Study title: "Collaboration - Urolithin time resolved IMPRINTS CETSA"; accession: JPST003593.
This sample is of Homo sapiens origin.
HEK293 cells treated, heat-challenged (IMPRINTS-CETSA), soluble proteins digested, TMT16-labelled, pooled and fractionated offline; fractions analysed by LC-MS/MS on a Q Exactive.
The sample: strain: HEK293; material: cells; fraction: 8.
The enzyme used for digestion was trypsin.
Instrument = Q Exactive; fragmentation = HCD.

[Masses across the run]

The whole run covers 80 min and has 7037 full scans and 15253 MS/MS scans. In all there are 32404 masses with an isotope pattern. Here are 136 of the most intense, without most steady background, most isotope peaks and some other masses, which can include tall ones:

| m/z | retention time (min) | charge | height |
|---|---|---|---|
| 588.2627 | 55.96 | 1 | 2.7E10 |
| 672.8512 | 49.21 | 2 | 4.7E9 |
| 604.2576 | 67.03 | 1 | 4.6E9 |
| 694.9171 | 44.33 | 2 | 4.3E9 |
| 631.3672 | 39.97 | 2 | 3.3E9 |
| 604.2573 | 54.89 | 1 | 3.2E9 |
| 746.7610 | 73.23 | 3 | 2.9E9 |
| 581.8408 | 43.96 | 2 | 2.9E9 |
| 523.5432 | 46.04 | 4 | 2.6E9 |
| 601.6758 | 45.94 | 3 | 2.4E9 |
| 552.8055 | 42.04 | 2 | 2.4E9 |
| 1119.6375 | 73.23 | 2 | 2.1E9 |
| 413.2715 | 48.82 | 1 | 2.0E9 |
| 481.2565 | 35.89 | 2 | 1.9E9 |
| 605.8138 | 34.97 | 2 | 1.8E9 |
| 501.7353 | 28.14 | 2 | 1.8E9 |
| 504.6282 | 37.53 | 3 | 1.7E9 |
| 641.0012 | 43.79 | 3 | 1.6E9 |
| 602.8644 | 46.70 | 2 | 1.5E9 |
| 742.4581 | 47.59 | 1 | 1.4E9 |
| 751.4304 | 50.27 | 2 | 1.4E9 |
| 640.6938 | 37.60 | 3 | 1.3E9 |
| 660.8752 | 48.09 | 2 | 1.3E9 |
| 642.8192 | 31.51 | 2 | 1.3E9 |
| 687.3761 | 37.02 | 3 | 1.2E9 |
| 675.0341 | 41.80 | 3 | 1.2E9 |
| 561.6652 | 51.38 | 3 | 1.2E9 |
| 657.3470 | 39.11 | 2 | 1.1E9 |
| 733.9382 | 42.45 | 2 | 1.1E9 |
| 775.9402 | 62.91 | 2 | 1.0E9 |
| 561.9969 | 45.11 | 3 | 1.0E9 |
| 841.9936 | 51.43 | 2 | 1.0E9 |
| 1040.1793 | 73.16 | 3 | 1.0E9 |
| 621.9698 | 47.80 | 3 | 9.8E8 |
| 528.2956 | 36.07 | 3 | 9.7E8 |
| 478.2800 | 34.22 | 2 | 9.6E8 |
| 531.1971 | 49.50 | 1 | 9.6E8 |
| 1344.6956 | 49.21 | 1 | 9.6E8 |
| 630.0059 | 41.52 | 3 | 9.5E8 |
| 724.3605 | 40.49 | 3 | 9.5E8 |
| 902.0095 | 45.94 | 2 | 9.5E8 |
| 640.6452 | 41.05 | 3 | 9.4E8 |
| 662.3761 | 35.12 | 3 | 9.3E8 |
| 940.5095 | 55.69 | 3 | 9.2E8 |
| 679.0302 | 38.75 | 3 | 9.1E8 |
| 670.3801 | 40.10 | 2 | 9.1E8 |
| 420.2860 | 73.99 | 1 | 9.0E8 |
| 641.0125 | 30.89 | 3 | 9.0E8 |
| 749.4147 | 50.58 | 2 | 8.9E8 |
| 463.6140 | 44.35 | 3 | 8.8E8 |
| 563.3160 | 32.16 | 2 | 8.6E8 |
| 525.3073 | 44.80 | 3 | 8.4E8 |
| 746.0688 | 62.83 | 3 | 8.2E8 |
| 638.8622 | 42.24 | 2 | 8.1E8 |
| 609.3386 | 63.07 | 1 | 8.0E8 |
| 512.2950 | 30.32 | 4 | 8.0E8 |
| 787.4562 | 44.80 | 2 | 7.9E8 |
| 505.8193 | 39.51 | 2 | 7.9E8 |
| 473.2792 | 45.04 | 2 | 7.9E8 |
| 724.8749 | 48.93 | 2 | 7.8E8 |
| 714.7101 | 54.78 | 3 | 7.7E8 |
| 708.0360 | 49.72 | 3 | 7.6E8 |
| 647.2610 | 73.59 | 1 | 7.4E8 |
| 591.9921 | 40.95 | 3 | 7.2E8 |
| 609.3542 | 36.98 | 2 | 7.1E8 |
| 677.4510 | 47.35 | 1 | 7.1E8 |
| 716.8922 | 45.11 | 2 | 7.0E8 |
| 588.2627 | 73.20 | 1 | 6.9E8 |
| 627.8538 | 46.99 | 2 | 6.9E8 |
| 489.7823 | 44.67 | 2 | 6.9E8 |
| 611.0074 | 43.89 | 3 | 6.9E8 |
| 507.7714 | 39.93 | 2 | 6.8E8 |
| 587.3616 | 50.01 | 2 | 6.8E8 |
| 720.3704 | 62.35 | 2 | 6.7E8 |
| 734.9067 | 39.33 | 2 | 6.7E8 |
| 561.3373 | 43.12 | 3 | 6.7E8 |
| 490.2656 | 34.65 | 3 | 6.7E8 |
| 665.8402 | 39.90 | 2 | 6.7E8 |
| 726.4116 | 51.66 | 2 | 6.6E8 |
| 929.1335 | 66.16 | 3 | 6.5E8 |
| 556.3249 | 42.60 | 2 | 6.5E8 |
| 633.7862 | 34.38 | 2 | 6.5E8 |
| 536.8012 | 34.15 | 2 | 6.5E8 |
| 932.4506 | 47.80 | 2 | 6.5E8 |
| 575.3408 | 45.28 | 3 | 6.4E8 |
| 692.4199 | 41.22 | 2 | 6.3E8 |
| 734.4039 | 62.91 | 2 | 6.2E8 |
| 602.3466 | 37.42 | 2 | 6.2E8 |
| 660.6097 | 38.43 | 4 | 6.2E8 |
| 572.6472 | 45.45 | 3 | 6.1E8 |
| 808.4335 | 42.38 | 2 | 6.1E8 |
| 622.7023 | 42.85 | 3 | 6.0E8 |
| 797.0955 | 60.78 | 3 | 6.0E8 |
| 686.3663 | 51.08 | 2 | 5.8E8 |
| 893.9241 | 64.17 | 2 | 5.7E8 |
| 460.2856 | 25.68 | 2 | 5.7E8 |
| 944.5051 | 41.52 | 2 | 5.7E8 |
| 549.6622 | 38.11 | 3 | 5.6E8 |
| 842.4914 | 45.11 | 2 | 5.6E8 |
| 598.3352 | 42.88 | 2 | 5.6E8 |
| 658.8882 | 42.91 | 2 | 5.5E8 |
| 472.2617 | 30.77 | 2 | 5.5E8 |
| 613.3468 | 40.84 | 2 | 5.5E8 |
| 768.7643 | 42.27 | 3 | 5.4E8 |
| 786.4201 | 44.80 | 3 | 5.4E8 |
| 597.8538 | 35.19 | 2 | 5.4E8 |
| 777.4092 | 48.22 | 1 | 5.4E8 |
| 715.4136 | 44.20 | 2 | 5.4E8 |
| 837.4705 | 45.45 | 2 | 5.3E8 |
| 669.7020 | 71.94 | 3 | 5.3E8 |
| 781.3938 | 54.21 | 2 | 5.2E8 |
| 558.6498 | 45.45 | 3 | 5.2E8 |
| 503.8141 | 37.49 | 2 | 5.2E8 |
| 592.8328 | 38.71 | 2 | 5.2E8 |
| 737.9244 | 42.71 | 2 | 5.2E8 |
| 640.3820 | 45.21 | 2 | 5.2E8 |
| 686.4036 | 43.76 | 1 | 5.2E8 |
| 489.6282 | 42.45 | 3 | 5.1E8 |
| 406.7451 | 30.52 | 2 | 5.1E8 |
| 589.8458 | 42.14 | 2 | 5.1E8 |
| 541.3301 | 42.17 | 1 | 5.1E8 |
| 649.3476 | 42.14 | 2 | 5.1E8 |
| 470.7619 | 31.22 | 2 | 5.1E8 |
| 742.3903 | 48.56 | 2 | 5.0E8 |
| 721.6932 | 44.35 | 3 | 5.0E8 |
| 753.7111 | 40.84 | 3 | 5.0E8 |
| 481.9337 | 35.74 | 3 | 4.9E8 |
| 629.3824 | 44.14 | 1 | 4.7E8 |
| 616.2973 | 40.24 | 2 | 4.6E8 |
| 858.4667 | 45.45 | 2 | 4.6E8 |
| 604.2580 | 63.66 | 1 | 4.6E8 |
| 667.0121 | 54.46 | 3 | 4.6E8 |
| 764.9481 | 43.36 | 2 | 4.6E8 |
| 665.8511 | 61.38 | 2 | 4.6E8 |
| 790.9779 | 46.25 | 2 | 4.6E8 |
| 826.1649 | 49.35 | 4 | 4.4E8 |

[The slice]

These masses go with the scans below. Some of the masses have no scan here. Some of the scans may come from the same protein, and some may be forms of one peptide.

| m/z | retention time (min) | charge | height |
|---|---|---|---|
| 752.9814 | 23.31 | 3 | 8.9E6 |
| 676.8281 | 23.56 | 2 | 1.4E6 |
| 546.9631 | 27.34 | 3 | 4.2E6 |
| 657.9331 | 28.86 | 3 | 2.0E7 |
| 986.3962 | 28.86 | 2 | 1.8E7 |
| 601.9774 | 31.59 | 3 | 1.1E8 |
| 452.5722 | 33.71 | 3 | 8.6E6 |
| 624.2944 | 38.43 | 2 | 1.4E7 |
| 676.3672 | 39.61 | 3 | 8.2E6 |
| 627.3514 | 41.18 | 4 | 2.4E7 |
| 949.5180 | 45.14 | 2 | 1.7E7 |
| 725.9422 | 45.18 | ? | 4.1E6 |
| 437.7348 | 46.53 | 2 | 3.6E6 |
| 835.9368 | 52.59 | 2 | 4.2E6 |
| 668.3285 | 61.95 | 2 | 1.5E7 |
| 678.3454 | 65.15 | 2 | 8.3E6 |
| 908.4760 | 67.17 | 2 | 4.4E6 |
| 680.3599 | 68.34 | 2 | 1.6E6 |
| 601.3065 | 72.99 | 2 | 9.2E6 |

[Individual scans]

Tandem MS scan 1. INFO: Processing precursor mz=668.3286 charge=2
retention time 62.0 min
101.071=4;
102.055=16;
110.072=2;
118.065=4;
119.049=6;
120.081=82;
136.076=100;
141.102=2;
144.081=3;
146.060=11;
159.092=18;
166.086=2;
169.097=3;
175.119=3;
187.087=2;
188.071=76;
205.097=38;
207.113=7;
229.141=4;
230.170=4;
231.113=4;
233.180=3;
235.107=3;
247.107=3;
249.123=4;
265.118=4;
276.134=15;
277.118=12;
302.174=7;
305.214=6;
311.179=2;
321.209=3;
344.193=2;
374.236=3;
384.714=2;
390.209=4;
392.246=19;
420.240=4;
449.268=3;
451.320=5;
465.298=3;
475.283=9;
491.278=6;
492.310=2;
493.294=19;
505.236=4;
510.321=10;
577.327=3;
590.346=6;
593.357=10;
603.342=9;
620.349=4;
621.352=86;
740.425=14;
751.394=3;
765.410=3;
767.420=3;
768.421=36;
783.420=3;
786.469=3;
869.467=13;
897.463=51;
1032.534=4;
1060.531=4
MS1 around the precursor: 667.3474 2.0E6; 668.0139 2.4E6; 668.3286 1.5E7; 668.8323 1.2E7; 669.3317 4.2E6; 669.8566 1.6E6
Putative peptide: [+304.2071]-STQFEYAW, probability 99%
From: Mitochondrial fission 1 protein (FIS1, Q9Y3D6)
Peak annotations:
101.071 → imm. Q
102.055 → imm. E
120.081 → imm. F
136.076 → imm. Y
159.092 → imm. W
187.087 → y(1)-18
205.097 → y(1)
207.113 → internal YA-28
235.107 → internal YA
249.123 → internal FE-28
276.134 → y(2)
277.118 → internal FE
305.214 → tag ion
392.246 → b(1)
465.298 → a(2)
475.283 → b(2)-18
493.294 → b(2)
593.357 → a(3)
603.342 → b(3)-18
621.352 → b(3)
740.425 → a(4)
751.394 → b(4)-17
768.421 → b(4)
869.467 → a(5)
897.463 → b(5)
1032.534 → a(6)
1060.531 → b(6)

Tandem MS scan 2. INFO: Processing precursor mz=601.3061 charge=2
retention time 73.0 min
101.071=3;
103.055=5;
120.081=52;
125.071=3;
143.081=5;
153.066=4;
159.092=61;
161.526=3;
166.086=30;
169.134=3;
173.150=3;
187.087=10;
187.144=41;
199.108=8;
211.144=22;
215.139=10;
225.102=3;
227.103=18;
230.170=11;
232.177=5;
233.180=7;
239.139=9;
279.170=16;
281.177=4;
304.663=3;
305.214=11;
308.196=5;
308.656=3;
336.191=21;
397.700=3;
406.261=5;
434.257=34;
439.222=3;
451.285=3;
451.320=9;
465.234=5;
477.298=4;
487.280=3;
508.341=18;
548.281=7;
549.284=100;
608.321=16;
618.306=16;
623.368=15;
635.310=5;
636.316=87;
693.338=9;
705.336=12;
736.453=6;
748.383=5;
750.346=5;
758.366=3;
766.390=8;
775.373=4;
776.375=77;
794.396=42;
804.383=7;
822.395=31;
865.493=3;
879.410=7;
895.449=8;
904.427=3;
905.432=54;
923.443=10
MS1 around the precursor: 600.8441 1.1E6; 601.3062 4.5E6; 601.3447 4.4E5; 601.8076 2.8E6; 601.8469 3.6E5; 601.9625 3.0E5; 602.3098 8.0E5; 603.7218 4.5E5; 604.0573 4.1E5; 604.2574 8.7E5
Putative peptide: [+304.2071]-EDSWTLF, probability 99%
From: FMR1-interacting protein NUFIP2 (NUFIP2, Q7Z417)
Peak annotations:
120.081 → imm. F
159.092 → imm. W
166.086 → y(1)
187.144 → internal TL-28
215.139 → internal TL
279.170 → y(2)
305.214 → tag ion
406.261 → a(1)
434.257 → b(1)
548.281 → y(4)-18
549.284 → b(2)
608.321 → a(3)
618.306 → b(3)-18
636.316 → b(3)
750.346 → y(6)-18
794.396 → a(4)
804.383 → b(4)-18
822.395 → b(4)
895.449 → a(5)
905.432 → b(5)-18
923.443 → b(5)

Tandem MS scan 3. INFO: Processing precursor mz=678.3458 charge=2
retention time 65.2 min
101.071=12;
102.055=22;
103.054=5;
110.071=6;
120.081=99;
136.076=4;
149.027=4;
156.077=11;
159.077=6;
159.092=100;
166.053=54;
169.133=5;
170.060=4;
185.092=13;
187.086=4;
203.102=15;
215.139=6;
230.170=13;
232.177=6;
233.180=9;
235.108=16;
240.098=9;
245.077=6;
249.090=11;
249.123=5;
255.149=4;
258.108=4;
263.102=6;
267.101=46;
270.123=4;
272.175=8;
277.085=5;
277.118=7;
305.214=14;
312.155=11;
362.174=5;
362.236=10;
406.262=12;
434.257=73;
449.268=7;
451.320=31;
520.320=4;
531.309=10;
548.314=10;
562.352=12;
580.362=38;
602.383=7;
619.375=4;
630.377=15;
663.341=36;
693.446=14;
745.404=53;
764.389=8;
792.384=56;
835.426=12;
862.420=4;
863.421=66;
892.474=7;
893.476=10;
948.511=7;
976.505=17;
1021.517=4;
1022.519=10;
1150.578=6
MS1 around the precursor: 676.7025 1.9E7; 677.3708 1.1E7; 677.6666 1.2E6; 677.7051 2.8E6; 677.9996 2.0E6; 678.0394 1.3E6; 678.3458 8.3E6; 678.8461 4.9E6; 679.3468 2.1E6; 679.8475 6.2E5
Putative peptide: [+304.2071]-GWDEALLTM[+15.9949], probability 99%
From: Peptidyl-prolyl cis-trans isomerase FKBP3 (FKBP3, Q00688)
Peak annotations:
102.055 → imm. E
159.092 → imm. W
166.053 → y(1)
203.102 → y(2)-64
249.090 → y(2)-18
267.101 → y(2)
305.214 → tag ion
362.174 → y(3)-18
362.236 → b(1)
520.320 → a(2)
548.314 → b(2)
663.341 → b(3)
764.389 → a(4)
792.384 → b(4)
835.426 → a(5)
863.421 → b(5)
948.511 → a(6)
976.505 → b(6)

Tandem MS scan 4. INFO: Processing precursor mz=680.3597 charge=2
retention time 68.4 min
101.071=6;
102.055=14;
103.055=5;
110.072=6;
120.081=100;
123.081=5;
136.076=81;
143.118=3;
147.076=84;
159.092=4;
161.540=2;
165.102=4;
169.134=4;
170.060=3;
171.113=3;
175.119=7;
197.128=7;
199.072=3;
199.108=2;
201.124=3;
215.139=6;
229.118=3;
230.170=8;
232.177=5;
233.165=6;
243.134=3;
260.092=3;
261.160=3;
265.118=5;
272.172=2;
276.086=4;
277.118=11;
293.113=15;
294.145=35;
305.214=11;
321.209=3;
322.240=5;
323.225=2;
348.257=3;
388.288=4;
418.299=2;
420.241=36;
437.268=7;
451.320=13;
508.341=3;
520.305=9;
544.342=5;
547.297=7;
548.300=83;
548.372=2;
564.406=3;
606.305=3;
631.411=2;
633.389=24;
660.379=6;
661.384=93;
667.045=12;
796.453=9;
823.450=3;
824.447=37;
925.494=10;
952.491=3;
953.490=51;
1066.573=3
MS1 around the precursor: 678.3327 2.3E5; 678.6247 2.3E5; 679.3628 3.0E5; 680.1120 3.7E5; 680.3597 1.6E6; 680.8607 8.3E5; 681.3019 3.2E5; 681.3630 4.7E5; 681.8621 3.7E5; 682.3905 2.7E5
Putative peptide: [+304.2071]-DQIYEIFQ, probability 99%
From: Eukaryotic initiation factor 4A-II (EIF4A2, Q14240)
Peak annotations:
101.071 → imm. Q
102.055 → imm. E
120.081 → imm. F
136.076 → imm. Y
147.076 → y(1)
215.139 → internal EI-28
233.165 → internal IF-28
243.134 → internal EI
261.160 → internal IF
265.118 → internal YE-28
277.118 → y(2)-17
293.113 → internal YE
294.145 → y(2)
305.214 → tag ion
420.241 → b(1)
520.305 → a(2)
548.300 → b(2)
633.389 → a(3)
661.384 → b(3)
796.453 → a(4)
824.447 → b(4)
925.494 → a(5)
953.490 → b(5)
1066.573 → b(6)

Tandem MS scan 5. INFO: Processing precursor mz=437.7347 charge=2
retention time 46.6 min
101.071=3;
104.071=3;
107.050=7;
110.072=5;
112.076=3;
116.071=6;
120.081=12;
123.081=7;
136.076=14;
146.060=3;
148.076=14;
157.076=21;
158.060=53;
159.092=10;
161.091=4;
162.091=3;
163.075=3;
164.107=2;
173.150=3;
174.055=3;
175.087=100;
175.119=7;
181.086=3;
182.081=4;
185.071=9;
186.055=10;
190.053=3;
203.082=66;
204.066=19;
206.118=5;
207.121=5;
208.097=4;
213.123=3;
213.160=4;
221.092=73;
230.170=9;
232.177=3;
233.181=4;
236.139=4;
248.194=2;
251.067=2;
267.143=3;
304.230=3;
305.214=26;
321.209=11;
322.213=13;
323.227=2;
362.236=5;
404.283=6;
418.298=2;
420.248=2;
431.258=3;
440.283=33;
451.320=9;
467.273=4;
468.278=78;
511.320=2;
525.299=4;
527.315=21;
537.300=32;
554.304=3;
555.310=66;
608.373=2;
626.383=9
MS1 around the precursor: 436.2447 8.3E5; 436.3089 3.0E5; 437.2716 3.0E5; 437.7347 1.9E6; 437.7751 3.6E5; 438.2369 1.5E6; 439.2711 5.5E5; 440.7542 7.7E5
Putative peptide: unassigned

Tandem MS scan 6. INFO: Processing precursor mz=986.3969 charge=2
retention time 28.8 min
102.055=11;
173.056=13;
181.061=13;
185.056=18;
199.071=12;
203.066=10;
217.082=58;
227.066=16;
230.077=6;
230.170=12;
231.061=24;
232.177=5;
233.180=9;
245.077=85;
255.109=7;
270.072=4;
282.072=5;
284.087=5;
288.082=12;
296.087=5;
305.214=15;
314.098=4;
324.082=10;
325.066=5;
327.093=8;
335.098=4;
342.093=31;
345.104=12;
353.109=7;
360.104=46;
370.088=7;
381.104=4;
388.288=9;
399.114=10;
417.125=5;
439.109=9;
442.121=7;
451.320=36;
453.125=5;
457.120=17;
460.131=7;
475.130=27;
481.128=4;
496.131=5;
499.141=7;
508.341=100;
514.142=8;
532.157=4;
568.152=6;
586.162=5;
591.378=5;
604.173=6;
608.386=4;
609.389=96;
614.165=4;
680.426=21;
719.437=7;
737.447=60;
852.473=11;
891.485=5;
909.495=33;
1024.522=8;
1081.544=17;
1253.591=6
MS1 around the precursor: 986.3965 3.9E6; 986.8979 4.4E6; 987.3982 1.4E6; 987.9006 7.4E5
Putative peptide: DEDDEDGDGDGDGATGK[+304.2071], probability 99%
From: Methionine aminopeptidase 2 (METAP2, P50579)
Peak annotations:
102.055 → imm. E
173.056 → internal DG
203.066 → internal DD-28
217.082 → a(2)
227.066 → b(2)-18
230.077 → internal GDG
231.061 → internal DD
245.077 → b(2)
288.082 → internal DGD
305.214 → tag ion
342.093 → b(3)-18
345.104 → internal DGDG
360.104 → b(3)
417.125 → internal DEDG
451.320 → y(1)
457.120 → b(4)-18
475.130 → b(4)
508.341 → y(2)
586.162 → b(5)-18
591.378 → y(3)-18
604.173 → b(5)
609.389 → y(3)
680.426 → y(4)
719.437 → y(5)-18
737.447 → y(5)
852.473 → y(6)
891.485 → y(7)-18
909.495 → y(7)
1024.522 → y(8)
1081.544 → y(9)
1253.591 → y(11)

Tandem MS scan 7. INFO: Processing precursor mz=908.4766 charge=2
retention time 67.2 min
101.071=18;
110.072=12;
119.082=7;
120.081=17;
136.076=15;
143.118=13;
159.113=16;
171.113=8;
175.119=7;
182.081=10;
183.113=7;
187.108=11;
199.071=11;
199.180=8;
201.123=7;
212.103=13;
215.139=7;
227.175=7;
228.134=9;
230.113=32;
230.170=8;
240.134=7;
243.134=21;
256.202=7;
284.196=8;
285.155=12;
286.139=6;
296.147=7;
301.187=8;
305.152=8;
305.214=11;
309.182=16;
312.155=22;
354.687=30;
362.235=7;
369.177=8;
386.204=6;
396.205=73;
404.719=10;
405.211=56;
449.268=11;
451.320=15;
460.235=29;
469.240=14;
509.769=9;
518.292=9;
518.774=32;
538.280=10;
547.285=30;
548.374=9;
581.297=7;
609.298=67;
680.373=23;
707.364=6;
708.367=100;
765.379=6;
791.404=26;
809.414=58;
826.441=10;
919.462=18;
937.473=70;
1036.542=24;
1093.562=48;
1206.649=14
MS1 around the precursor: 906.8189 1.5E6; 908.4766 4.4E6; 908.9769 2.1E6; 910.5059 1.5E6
Putative peptide: unassigned

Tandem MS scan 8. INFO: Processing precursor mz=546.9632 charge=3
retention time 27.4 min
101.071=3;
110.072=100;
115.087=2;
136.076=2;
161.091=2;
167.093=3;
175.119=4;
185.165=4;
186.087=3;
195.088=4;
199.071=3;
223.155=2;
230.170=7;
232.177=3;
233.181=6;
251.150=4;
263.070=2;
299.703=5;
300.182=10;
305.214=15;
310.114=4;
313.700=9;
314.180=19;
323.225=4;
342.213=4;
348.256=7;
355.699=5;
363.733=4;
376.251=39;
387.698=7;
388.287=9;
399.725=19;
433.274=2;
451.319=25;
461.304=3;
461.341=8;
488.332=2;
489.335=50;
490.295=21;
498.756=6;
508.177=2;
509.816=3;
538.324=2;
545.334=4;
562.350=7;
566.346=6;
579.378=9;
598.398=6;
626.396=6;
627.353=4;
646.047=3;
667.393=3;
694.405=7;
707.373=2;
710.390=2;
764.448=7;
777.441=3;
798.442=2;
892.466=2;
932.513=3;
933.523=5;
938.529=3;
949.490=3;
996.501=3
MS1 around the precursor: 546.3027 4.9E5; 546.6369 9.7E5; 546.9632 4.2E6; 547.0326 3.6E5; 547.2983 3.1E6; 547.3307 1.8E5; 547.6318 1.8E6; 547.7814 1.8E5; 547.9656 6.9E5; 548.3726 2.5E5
Putative peptide: [+304.2071]-ALHGDM[+15.9949]DQK[+304.2071], probability 99%
From: Eukaryotic initiation factor 4A-II (EIF4A2, Q14240)
Peak annotations:
101.071 → imm. Q
110.072 → imm. H
167.093 → internal HG-28
195.088 → internal HG
223.155 → internal LH-28
251.150 → internal LH
263.070 → internal DM[+15.9949]
305.214 → tag ion
310.114 → internal HGD
313.700 → b(3)^2
342.213 → b(4)^2
348.256 → a(1)
376.251 → b(1)
399.725 → b(5)^2
451.319 → y(1)
461.341 → a(2)
489.335 → b(2)
562.350 → y(2)-17
579.378 → y(2)
598.398 → a(3)
626.396 → b(3)
694.405 → y(3)
777.441 → y(4)-64
798.442 → b(5)
892.466 → y(5)-64
949.490 → y(6)-64
996.501 → b(7)-64

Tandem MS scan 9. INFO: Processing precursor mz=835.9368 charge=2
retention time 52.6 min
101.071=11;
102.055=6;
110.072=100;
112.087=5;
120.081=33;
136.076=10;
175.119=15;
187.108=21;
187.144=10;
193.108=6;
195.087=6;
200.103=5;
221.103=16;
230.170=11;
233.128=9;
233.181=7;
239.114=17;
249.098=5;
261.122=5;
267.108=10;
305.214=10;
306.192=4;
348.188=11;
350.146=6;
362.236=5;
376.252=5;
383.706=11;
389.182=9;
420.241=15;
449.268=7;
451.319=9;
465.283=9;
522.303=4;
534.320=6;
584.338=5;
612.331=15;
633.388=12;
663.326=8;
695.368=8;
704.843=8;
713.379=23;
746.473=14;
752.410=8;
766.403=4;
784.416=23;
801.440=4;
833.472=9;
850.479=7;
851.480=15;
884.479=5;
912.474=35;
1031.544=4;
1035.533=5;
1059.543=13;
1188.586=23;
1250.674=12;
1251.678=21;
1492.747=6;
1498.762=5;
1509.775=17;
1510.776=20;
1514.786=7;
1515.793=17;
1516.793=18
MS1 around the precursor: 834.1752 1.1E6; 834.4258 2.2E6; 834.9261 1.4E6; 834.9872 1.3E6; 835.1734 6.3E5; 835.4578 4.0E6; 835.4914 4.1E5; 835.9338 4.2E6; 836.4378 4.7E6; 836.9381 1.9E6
Putative peptide: [+304.2071]-GSYTAQFEHTIL, probability 99%
From: Methionine aminopeptidase 2 (METAP2, P50579)
Peak annotations:
101.071 → imm. Q
102.055 → imm. E
110.072 → imm. H
120.081 → imm. F
136.076 → imm. Y
200.103 → internal AQ
221.103 → internal HT-18
239.114 → internal HT
249.098 → internal EH-18
267.108 → internal EH
305.214 → tag ion
362.236 → b(1)
449.268 → b(2)
465.283 → y(4)-18
584.338 → a(3)
612.331 → b(3)
663.326 → b(9)^2
695.368 → b(4)-18
704.843 → b(10)-18^2
713.379 → b(4)
766.403 → b(5)-18
784.416 → b(5)
884.479 → a(6)
912.474 → b(6)
1031.544 → a(7)
1059.543 → b(7)
1188.586 → b(8)

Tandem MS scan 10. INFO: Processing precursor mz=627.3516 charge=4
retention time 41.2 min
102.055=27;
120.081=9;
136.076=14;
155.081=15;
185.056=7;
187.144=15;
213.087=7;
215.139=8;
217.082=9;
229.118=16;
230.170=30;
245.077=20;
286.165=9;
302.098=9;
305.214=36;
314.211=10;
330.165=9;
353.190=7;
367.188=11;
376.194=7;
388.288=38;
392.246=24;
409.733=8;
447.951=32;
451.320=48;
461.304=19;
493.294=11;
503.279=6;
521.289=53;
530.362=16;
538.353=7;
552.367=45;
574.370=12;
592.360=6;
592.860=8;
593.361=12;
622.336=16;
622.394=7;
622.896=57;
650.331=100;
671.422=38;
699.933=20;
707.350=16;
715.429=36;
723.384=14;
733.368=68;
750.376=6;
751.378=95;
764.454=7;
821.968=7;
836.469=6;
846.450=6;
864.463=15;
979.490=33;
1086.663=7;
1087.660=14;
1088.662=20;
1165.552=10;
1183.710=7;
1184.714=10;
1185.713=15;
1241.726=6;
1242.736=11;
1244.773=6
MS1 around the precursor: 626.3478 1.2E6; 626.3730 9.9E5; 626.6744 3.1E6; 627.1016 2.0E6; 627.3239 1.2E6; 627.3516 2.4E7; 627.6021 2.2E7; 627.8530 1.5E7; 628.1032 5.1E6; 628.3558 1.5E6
Putative peptide: [+304.2071]-SEETLDEGPPK[+304.2071]YTK[+304.2071], probability 99%
From: Peptidyl-prolyl cis-trans isomerase FKBP3 (FKBP3, Q00688)
Peak annotations:
102.055 → imm. E
136.076 → imm. Y
155.081 → internal GP
187.144 → internal TL-28
215.139 → internal TL
217.082 → internal DE-28
229.118 → internal LD
245.077 → internal DE
302.098 → internal DEG
305.214 → tag ion
330.165 → internal TLD
392.246 → b(1)
447.951 → y(6)^3
451.320 → y(1)
493.294 → a(2)
503.279 → b(2)-18
521.289 → b(2)
530.362 → internal PK[+304.2071]
552.367 → y(2)
574.370 → y(4)^2
622.336 → a(3)
622.896 → y(5)^2
650.331 → b(3)
671.422 → y(6)^2
699.933 → y(7)^2
715.429 → y(3)
723.384 → a(4)
733.368 → b(4)-18
751.378 → b(4)
764.454 → y(8)^2
821.968 → y(9)^2
836.469 → a(5)
846.450 → b(5)-18
864.463 → b(5)
979.490 → b(6)
1165.552 → b(8)
1244.773 → y(5)

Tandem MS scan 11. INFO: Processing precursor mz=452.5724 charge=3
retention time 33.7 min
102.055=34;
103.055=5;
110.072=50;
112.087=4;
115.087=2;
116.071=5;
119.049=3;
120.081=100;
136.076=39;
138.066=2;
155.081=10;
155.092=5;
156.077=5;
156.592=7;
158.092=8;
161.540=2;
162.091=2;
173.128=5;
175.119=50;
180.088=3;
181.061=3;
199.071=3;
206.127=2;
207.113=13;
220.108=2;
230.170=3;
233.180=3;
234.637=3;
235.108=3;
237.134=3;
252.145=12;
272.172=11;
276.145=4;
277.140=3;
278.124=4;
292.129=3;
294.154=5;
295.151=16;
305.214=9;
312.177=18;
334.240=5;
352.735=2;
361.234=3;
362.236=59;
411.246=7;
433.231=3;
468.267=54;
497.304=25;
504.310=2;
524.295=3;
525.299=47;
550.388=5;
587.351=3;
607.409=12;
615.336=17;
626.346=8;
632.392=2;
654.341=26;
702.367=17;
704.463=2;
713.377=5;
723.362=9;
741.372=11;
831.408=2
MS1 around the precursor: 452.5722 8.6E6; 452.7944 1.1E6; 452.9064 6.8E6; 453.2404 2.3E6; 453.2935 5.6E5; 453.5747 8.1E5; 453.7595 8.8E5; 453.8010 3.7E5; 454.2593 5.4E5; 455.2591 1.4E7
Putative peptide: [+304.2071]-GYESFGVHR, probability 99%
From: 1,4-alpha-glucan-branching enzyme (GBE1, Q04446)
Peak annotations:
102.055 → imm. E
110.072 → imm. H
112.087 → imm. R-17
120.081 → imm. F
136.076 → imm. Y
156.592 → y(2)^2
158.092 → y(1)-17
175.119 → y(1)
206.127 → y(3)^2
207.113 → internal SF-28
234.637 → y(4)^2
235.108 → internal SF
237.134 → internal VH
292.129 → internal SFG
294.154 → internal GVH
295.151 → y(2)-17
305.214 → tag ion
312.177 → y(2)
334.240 → a(1)
362.236 → b(1)
411.246 → y(3)
468.267 → y(4)
497.304 → a(2)
525.299 → b(2)
615.336 → y(5)
626.346 → a(3)
654.341 → b(3)
702.367 → y(6)
713.377 → a(4)
723.362 → b(4)-18
741.372 → b(4)
831.408 → y(7)

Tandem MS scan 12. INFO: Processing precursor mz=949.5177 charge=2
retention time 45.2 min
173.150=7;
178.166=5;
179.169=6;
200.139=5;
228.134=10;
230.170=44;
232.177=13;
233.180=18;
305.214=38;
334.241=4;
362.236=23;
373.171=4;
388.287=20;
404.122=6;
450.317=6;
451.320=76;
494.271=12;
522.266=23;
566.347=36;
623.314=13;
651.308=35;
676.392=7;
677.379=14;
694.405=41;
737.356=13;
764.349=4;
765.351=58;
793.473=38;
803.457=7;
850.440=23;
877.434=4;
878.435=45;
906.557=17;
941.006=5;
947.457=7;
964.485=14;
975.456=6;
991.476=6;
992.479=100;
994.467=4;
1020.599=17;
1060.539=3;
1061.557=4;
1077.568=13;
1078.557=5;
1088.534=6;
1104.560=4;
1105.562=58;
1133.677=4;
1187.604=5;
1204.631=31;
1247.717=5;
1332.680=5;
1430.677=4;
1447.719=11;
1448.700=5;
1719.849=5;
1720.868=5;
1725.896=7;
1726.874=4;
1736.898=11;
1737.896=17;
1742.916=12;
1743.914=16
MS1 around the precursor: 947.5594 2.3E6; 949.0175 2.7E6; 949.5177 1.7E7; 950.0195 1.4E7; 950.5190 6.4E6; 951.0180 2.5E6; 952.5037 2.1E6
Putative peptide: [+304.2071]-GC[+57.0215]ENLNIVQDK[+304.2071], probability 99%
From: FMR1-interacting protein NUFIP2 (NUFIP2, Q7Z417)
Peak annotations:
200.139 → internal NL-28
228.134 → internal NL
305.214 → tag ion
334.241 → a(1)
362.236 → b(1)
404.122 → internal C[+57.0215]EN
451.320 → y(1)
494.271 → a(2)
522.266 → b(2)
566.347 → y(2)
623.314 → a(3)
651.308 → b(3)
676.392 → y(3)-18
677.379 → y(3)-17
694.405 → y(3)
737.356 → a(4)
765.351 → b(4)
793.473 → y(4)
850.440 → a(5)
878.435 → b(5)
906.557 → y(5)
941.006 → precursor-17^2
964.485 → a(6)
975.456 → b(6)-17
992.479 → b(6)
1020.599 → y(6)
1077.568 → a(7)
1088.534 → b(7)-17
1105.562 → b(7)
1133.677 → y(7)
1187.604 → b(8)-17
1204.631 → b(8)
1247.717 → y(8)
1332.680 → b(9)
1430.677 → b(10)-17
1447.719 → b(10)

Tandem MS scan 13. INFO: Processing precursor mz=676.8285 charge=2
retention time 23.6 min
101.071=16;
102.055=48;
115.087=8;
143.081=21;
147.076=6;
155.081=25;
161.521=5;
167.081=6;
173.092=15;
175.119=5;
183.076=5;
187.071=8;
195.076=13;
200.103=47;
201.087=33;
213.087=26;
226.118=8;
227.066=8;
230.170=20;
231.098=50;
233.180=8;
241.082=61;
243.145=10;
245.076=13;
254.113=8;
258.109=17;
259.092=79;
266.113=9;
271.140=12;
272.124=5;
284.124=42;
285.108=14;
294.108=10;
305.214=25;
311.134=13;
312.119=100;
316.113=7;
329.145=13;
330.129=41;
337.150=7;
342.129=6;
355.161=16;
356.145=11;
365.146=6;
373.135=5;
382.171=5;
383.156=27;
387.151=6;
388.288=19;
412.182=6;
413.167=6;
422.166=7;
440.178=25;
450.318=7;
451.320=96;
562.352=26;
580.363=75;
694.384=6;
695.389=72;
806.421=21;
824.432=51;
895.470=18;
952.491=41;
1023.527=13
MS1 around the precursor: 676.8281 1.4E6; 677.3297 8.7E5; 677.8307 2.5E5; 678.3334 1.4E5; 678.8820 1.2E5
Putative peptide: EEAAGAEDEK[+304.2071], probability 99%
From: Calmodulin-regulated spectrin-associated protein 2 (CAMSAP2, Q08AD1)
Peak annotations:
102.055 → a(1)
115.087 → internal AA-28
143.081 → internal AA
173.092 → internal EA-28
183.076 → internal EA-18
200.103 → internal AAG
201.087 → internal EA
227.066 → internal ED-18
231.098 → a(2)
241.082 → b(2)-18
245.076 → internal ED
254.113 → internal EAA-18
258.109 → internal GAE
259.092 → b(2)
271.140 → internal AAGA
272.124 → internal EAA
305.214 → tag ion
312.119 → b(3)-18
316.113 → internal AED
329.145 → internal EAAG
330.129 → b(3)
373.135 → internal GAED
383.156 → b(4)-18
440.178 → b(5)-18
451.320 → y(1)
562.352 → y(2)-18
580.363 → y(2)
695.389 → y(3)
806.421 → y(4)-18
824.432 → y(4)
895.470 → y(5)
952.491 → y(6)
1023.527 → y(7)

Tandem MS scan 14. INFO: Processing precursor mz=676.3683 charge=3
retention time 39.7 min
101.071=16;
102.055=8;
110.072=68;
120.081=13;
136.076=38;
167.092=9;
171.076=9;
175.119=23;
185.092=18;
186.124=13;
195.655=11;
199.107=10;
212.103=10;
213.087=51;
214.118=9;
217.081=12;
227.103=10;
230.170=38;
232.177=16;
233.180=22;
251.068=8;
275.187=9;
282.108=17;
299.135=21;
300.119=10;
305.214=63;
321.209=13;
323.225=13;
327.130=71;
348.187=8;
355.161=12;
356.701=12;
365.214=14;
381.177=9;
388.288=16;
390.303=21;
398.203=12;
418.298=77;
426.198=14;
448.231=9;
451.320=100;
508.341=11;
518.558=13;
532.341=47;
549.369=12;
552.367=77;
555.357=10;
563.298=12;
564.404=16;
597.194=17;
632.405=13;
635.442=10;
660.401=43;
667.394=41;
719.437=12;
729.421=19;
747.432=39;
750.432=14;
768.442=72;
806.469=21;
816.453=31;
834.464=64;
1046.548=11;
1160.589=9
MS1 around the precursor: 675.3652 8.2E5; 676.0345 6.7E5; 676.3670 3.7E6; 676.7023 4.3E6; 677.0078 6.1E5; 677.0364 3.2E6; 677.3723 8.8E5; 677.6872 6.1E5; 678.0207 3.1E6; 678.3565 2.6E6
Putative peptide: [+304.2071]-LNQSSPDNVTDTK[+304.2071], probability 99%
From: Calmodulin-regulated spectrin-associated protein 2 (CAMSAP2, Q08AD1)
Peak annotations:
101.071 → imm. Q
185.092 → internal SP
186.124 → internal NV-28
213.087 → internal PD
214.118 → internal NV
217.081 → internal TD
282.108 → internal SPD-18
300.119 → internal SPD
305.214 → tag ion
327.130 → internal PDN
390.303 → a(1)
418.298 → b(1)
426.198 → internal PDNV
451.320 → y(1)
532.341 → b(2)
552.367 → y(2)
632.405 → a(3)
660.401 → b(3)
667.394 → y(3)
719.437 → a(4)
729.421 → b(4)-18
747.432 → b(4)
750.432 → y(4)-18
768.442 → y(4)
806.469 → a(5)
816.453 → b(5)-18
834.464 → b(5)
1046.548 → b(7)
1160.589 → b(8)

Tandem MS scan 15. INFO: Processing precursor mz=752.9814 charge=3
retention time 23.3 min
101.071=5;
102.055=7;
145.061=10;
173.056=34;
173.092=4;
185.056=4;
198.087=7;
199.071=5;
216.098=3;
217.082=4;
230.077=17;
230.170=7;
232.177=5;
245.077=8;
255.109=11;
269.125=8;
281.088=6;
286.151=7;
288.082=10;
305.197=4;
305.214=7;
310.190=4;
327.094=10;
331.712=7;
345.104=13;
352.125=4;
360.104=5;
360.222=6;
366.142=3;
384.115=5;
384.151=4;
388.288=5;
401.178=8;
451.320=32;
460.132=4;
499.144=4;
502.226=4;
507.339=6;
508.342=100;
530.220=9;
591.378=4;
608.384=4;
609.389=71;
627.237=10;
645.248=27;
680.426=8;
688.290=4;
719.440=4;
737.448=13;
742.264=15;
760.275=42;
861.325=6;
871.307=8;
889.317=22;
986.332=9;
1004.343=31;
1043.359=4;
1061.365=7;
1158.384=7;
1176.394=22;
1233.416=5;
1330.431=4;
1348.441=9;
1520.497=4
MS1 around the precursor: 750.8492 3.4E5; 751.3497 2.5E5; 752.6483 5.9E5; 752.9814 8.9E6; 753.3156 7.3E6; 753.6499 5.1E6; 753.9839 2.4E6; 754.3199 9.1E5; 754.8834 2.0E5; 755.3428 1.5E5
Compared with scan 6, the neutral mass is about 285.14 Da heavier. The peaks in common include scan 6's y(1), y(2), y(3), y(4) and y(5). Shifted by that mass: that scan's b(2) to 530.220 (b(4) here), b(3) to 645.248 (b(5) here), b(4) to 760.275 (b(6) here), b(5) to 889.317 (b(7) here).
Putative peptide: ERDEDDEDGDGDGDGATGK[+304.2071], probability 99%
From: Methionine aminopeptidase 2 (METAP2, P50579)
Peak annotations:
102.055 → a(1)
145.061 → internal DG-28
173.056 → internal DG
173.092 → internal AT
217.082 → internal DE-28
230.077 → internal GDG
245.077 → internal DE
269.125 → b(2)-17
286.151 → b(2)
288.082 → internal DGD
305.197 → y(3)^2
305.214 → tag ion
331.712 → y(4)-18^2
345.104 → internal DGDG
360.104 → internal DED
360.222 → y(5)-18^2
384.151 → b(3)-17
401.178 → b(3)
451.320 → y(1)
502.226 → a(4)
508.342 → y(2)
530.220 → b(4)
591.378 → y(3)-18
609.389 → y(3)
627.237 → b(5)-18
645.248 → b(5)
680.426 → y(4)
719.440 → y(5)-18
737.448 → y(5)
742.264 → b(6)-18
760.275 → b(6)
861.325 → a(7)
871.307 → b(7)-18
889.317 → b(7)
986.332 → b(8)-18
1004.343 → b(8)
1043.359 → b(9)-18
1061.365 → b(9)
1158.384 → b(10)-18
1176.394 → b(10)
1233.416 → b(11)
1330.431 → b(12)-18
1348.441 → b(12)
1520.497 → b(14)

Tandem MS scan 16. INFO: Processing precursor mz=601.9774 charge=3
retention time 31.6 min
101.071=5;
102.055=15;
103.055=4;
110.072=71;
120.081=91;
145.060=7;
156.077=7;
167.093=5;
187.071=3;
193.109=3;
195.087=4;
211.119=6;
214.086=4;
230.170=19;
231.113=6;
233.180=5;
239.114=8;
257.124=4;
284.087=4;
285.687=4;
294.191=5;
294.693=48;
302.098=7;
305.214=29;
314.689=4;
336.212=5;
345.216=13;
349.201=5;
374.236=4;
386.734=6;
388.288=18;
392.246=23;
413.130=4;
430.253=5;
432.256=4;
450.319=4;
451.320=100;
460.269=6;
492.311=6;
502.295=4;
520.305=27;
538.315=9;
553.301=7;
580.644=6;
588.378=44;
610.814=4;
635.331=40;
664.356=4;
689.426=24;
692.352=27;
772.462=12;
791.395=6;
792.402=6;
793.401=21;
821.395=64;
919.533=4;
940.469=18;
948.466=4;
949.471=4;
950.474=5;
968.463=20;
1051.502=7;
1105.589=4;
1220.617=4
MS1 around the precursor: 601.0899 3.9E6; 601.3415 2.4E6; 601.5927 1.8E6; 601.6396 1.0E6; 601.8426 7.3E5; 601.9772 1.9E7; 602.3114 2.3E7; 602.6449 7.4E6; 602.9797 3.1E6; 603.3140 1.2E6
Putative peptide: [+304.2071]-SQN[+0.9840]GEFM[+15.9949]THK[+304.2071], probability 99%
From: Caldesmon (CALD1, Q05682)
Peak annotations:
101.071 → imm. Q
102.055 → imm. E
110.072 → imm. H
120.081 → imm. F
187.071 → internal GE
211.119 → internal TH-28
239.114 → internal TH
284.087 → internal N[+0.9840]GE-18
294.693 → y(2)^2
302.098 → internal N[+0.9840]GE
305.214 → tag ion
336.212 → y(3)-18^2
345.216 → y(3)^2
392.246 → b(1)
451.320 → y(1)
492.311 → a(2)
502.295 → b(2)-18
520.305 → b(2)
580.644 → precursor-64^3
588.378 → y(2)
635.331 → b(3)
664.356 → a(4)
689.426 → y(3)
692.352 → b(4)
772.462 → y(4)-64
793.401 → a(5)
821.395 → b(5)
919.533 → y(5)-64
940.469 → a(6)
968.463 → b(6)
1051.502 → b(7)-64
1105.589 → y(7)-64
1220.617 → y(8)-64

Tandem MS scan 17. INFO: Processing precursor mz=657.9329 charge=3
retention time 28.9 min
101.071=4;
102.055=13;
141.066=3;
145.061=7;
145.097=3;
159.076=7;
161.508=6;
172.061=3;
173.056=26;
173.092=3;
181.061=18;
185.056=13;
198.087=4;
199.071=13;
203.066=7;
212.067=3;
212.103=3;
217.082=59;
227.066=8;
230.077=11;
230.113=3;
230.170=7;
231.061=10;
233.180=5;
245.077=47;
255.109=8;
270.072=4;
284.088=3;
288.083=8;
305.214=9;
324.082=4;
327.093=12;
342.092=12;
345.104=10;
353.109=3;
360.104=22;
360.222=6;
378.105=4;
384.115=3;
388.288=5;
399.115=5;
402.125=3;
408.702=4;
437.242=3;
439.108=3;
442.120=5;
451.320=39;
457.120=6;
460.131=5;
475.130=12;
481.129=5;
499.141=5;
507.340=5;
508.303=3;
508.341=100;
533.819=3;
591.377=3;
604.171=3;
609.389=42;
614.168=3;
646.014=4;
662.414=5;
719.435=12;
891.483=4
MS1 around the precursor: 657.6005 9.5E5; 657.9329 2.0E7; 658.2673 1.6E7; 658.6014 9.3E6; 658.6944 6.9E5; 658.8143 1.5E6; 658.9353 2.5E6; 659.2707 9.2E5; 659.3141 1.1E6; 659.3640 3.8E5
Same neutral mass as scan 6, at another charge and at about the same time. The peaks in common include that scan's b(2), b(3), b(4), b(5), y(1), y(2) and y(3).
Putative peptide: DEDDEDGDGDGDGATGK[+304.2071], probability 90%
From: Methionine aminopeptidase 2 (METAP2, P50579)
Peak annotations:
102.055 → imm. E
141.066 → internal TG-18
145.061 → internal DG-28
145.097 → internal AT-28
159.076 → internal TG
173.056 → internal DG
173.092 → internal AT
203.066 → internal DD-28
212.103 → internal GAT-18
217.082 → a(2)
227.066 → b(2)-18
230.077 → internal GDG
230.113 → internal GAT
231.061 → internal DD
245.077 → b(2)
288.083 → internal DGD
305.214 → tag ion
342.092 → b(3)-18
345.104 → internal DGDG
360.104 → b(3)
360.222 → y(5)-18^2
451.320 → y(1)
457.120 → b(4)-18
475.130 → b(4)
508.341 → y(2)
591.377 → y(3)-18
604.171 → b(5)
609.389 → y(3)
662.414 → y(4)-18
719.435 → y(5)-18
891.483 → y(7)-18

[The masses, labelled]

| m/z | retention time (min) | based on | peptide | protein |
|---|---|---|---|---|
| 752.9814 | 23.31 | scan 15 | ERDEDDEDGDGDGDGATGK[+304.2071] | METAP2 |
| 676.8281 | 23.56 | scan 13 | EEAAGAEDEK[+304.2071] | CAMSAP2 |
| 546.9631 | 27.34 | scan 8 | [+304.2071]-ALHGDM[+15.9949]DQK[+304.2071] | EIF4A2 |
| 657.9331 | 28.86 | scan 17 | DEDDEDGDGDGDGATGK[+304.2071] | METAP2 |
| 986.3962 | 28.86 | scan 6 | DEDDEDGDGDGDGATGK[+304.2071] | METAP2 |
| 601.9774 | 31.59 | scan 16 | [+304.2071]-SQN[+0.9840]GEFM[+15.9949]THK[+304.2071] | CALD1 |
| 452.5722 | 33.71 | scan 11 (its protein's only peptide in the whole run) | [+304.2071]-GYESFGVHR | GBE1 (rests on one peptide) |
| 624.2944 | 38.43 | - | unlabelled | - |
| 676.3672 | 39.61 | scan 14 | [+304.2071]-LNQSSPDNVTDTK[+304.2071] | CAMSAP2 |
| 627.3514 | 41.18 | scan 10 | [+304.2071]-SEETLDEGPPK[+304.2071]YTK[+304.2071] | FKBP3 |
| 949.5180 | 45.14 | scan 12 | [+304.2071]-GC[+57.0215]ENLNIVQDK[+304.2071] | NUFIP2 |
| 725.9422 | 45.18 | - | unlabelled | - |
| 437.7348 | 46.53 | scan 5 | unlabelled | - |
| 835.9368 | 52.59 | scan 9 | [+304.2071]-GSYTAQFEHTIL | METAP2 |
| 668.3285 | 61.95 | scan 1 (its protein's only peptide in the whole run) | [+304.2071]-STQFEYAW | FIS1 (rests on one peptide) |
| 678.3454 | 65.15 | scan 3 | [+304.2071]-GWDEALLTM[+15.9949] | FKBP3 |
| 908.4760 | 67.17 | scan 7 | unlabelled | - |
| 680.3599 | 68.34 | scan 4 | [+304.2071]-DQIYEIFQ | EIF4A2 |
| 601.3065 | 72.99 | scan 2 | [+304.2071]-EDSWTLF | NUFIP2 |

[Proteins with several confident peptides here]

- Scans 2 and 12: 2 peptides of FMR1-interacting protein NUFIP2 (NUFIP2, Q7Z417). These scans cover residues 233-243 and 331-337 of its 695 residues.
- Scans 3 and 10: 2 peptides of Peptidyl-prolyl cis-trans isomerase FKBP3 (FKBP3, Q00688). These scans cover residues 100-113 and 174-182 of its 224 residues.
- Scans 4 and 8: 2 peptides of Eukaryotic initiation factor 4A-II (EIF4A2, Q14240). These scans cover residues 195-202 and 302-310 of its 407 residues.
- Scans 6, 9, 15 and 17: 3 peptides of Methionine aminopeptidase 2 (METAP2, P50579). These scans cover residues 80-98 and 452-463 of its 478 residues.
- Scans 13 and 14: 2 peptides of Calmodulin-regulated spectrin-associated protein 2 (CAMSAP2, Q08AD1). These scans cover residues 595-607 and 814-823 of its 1489 residues.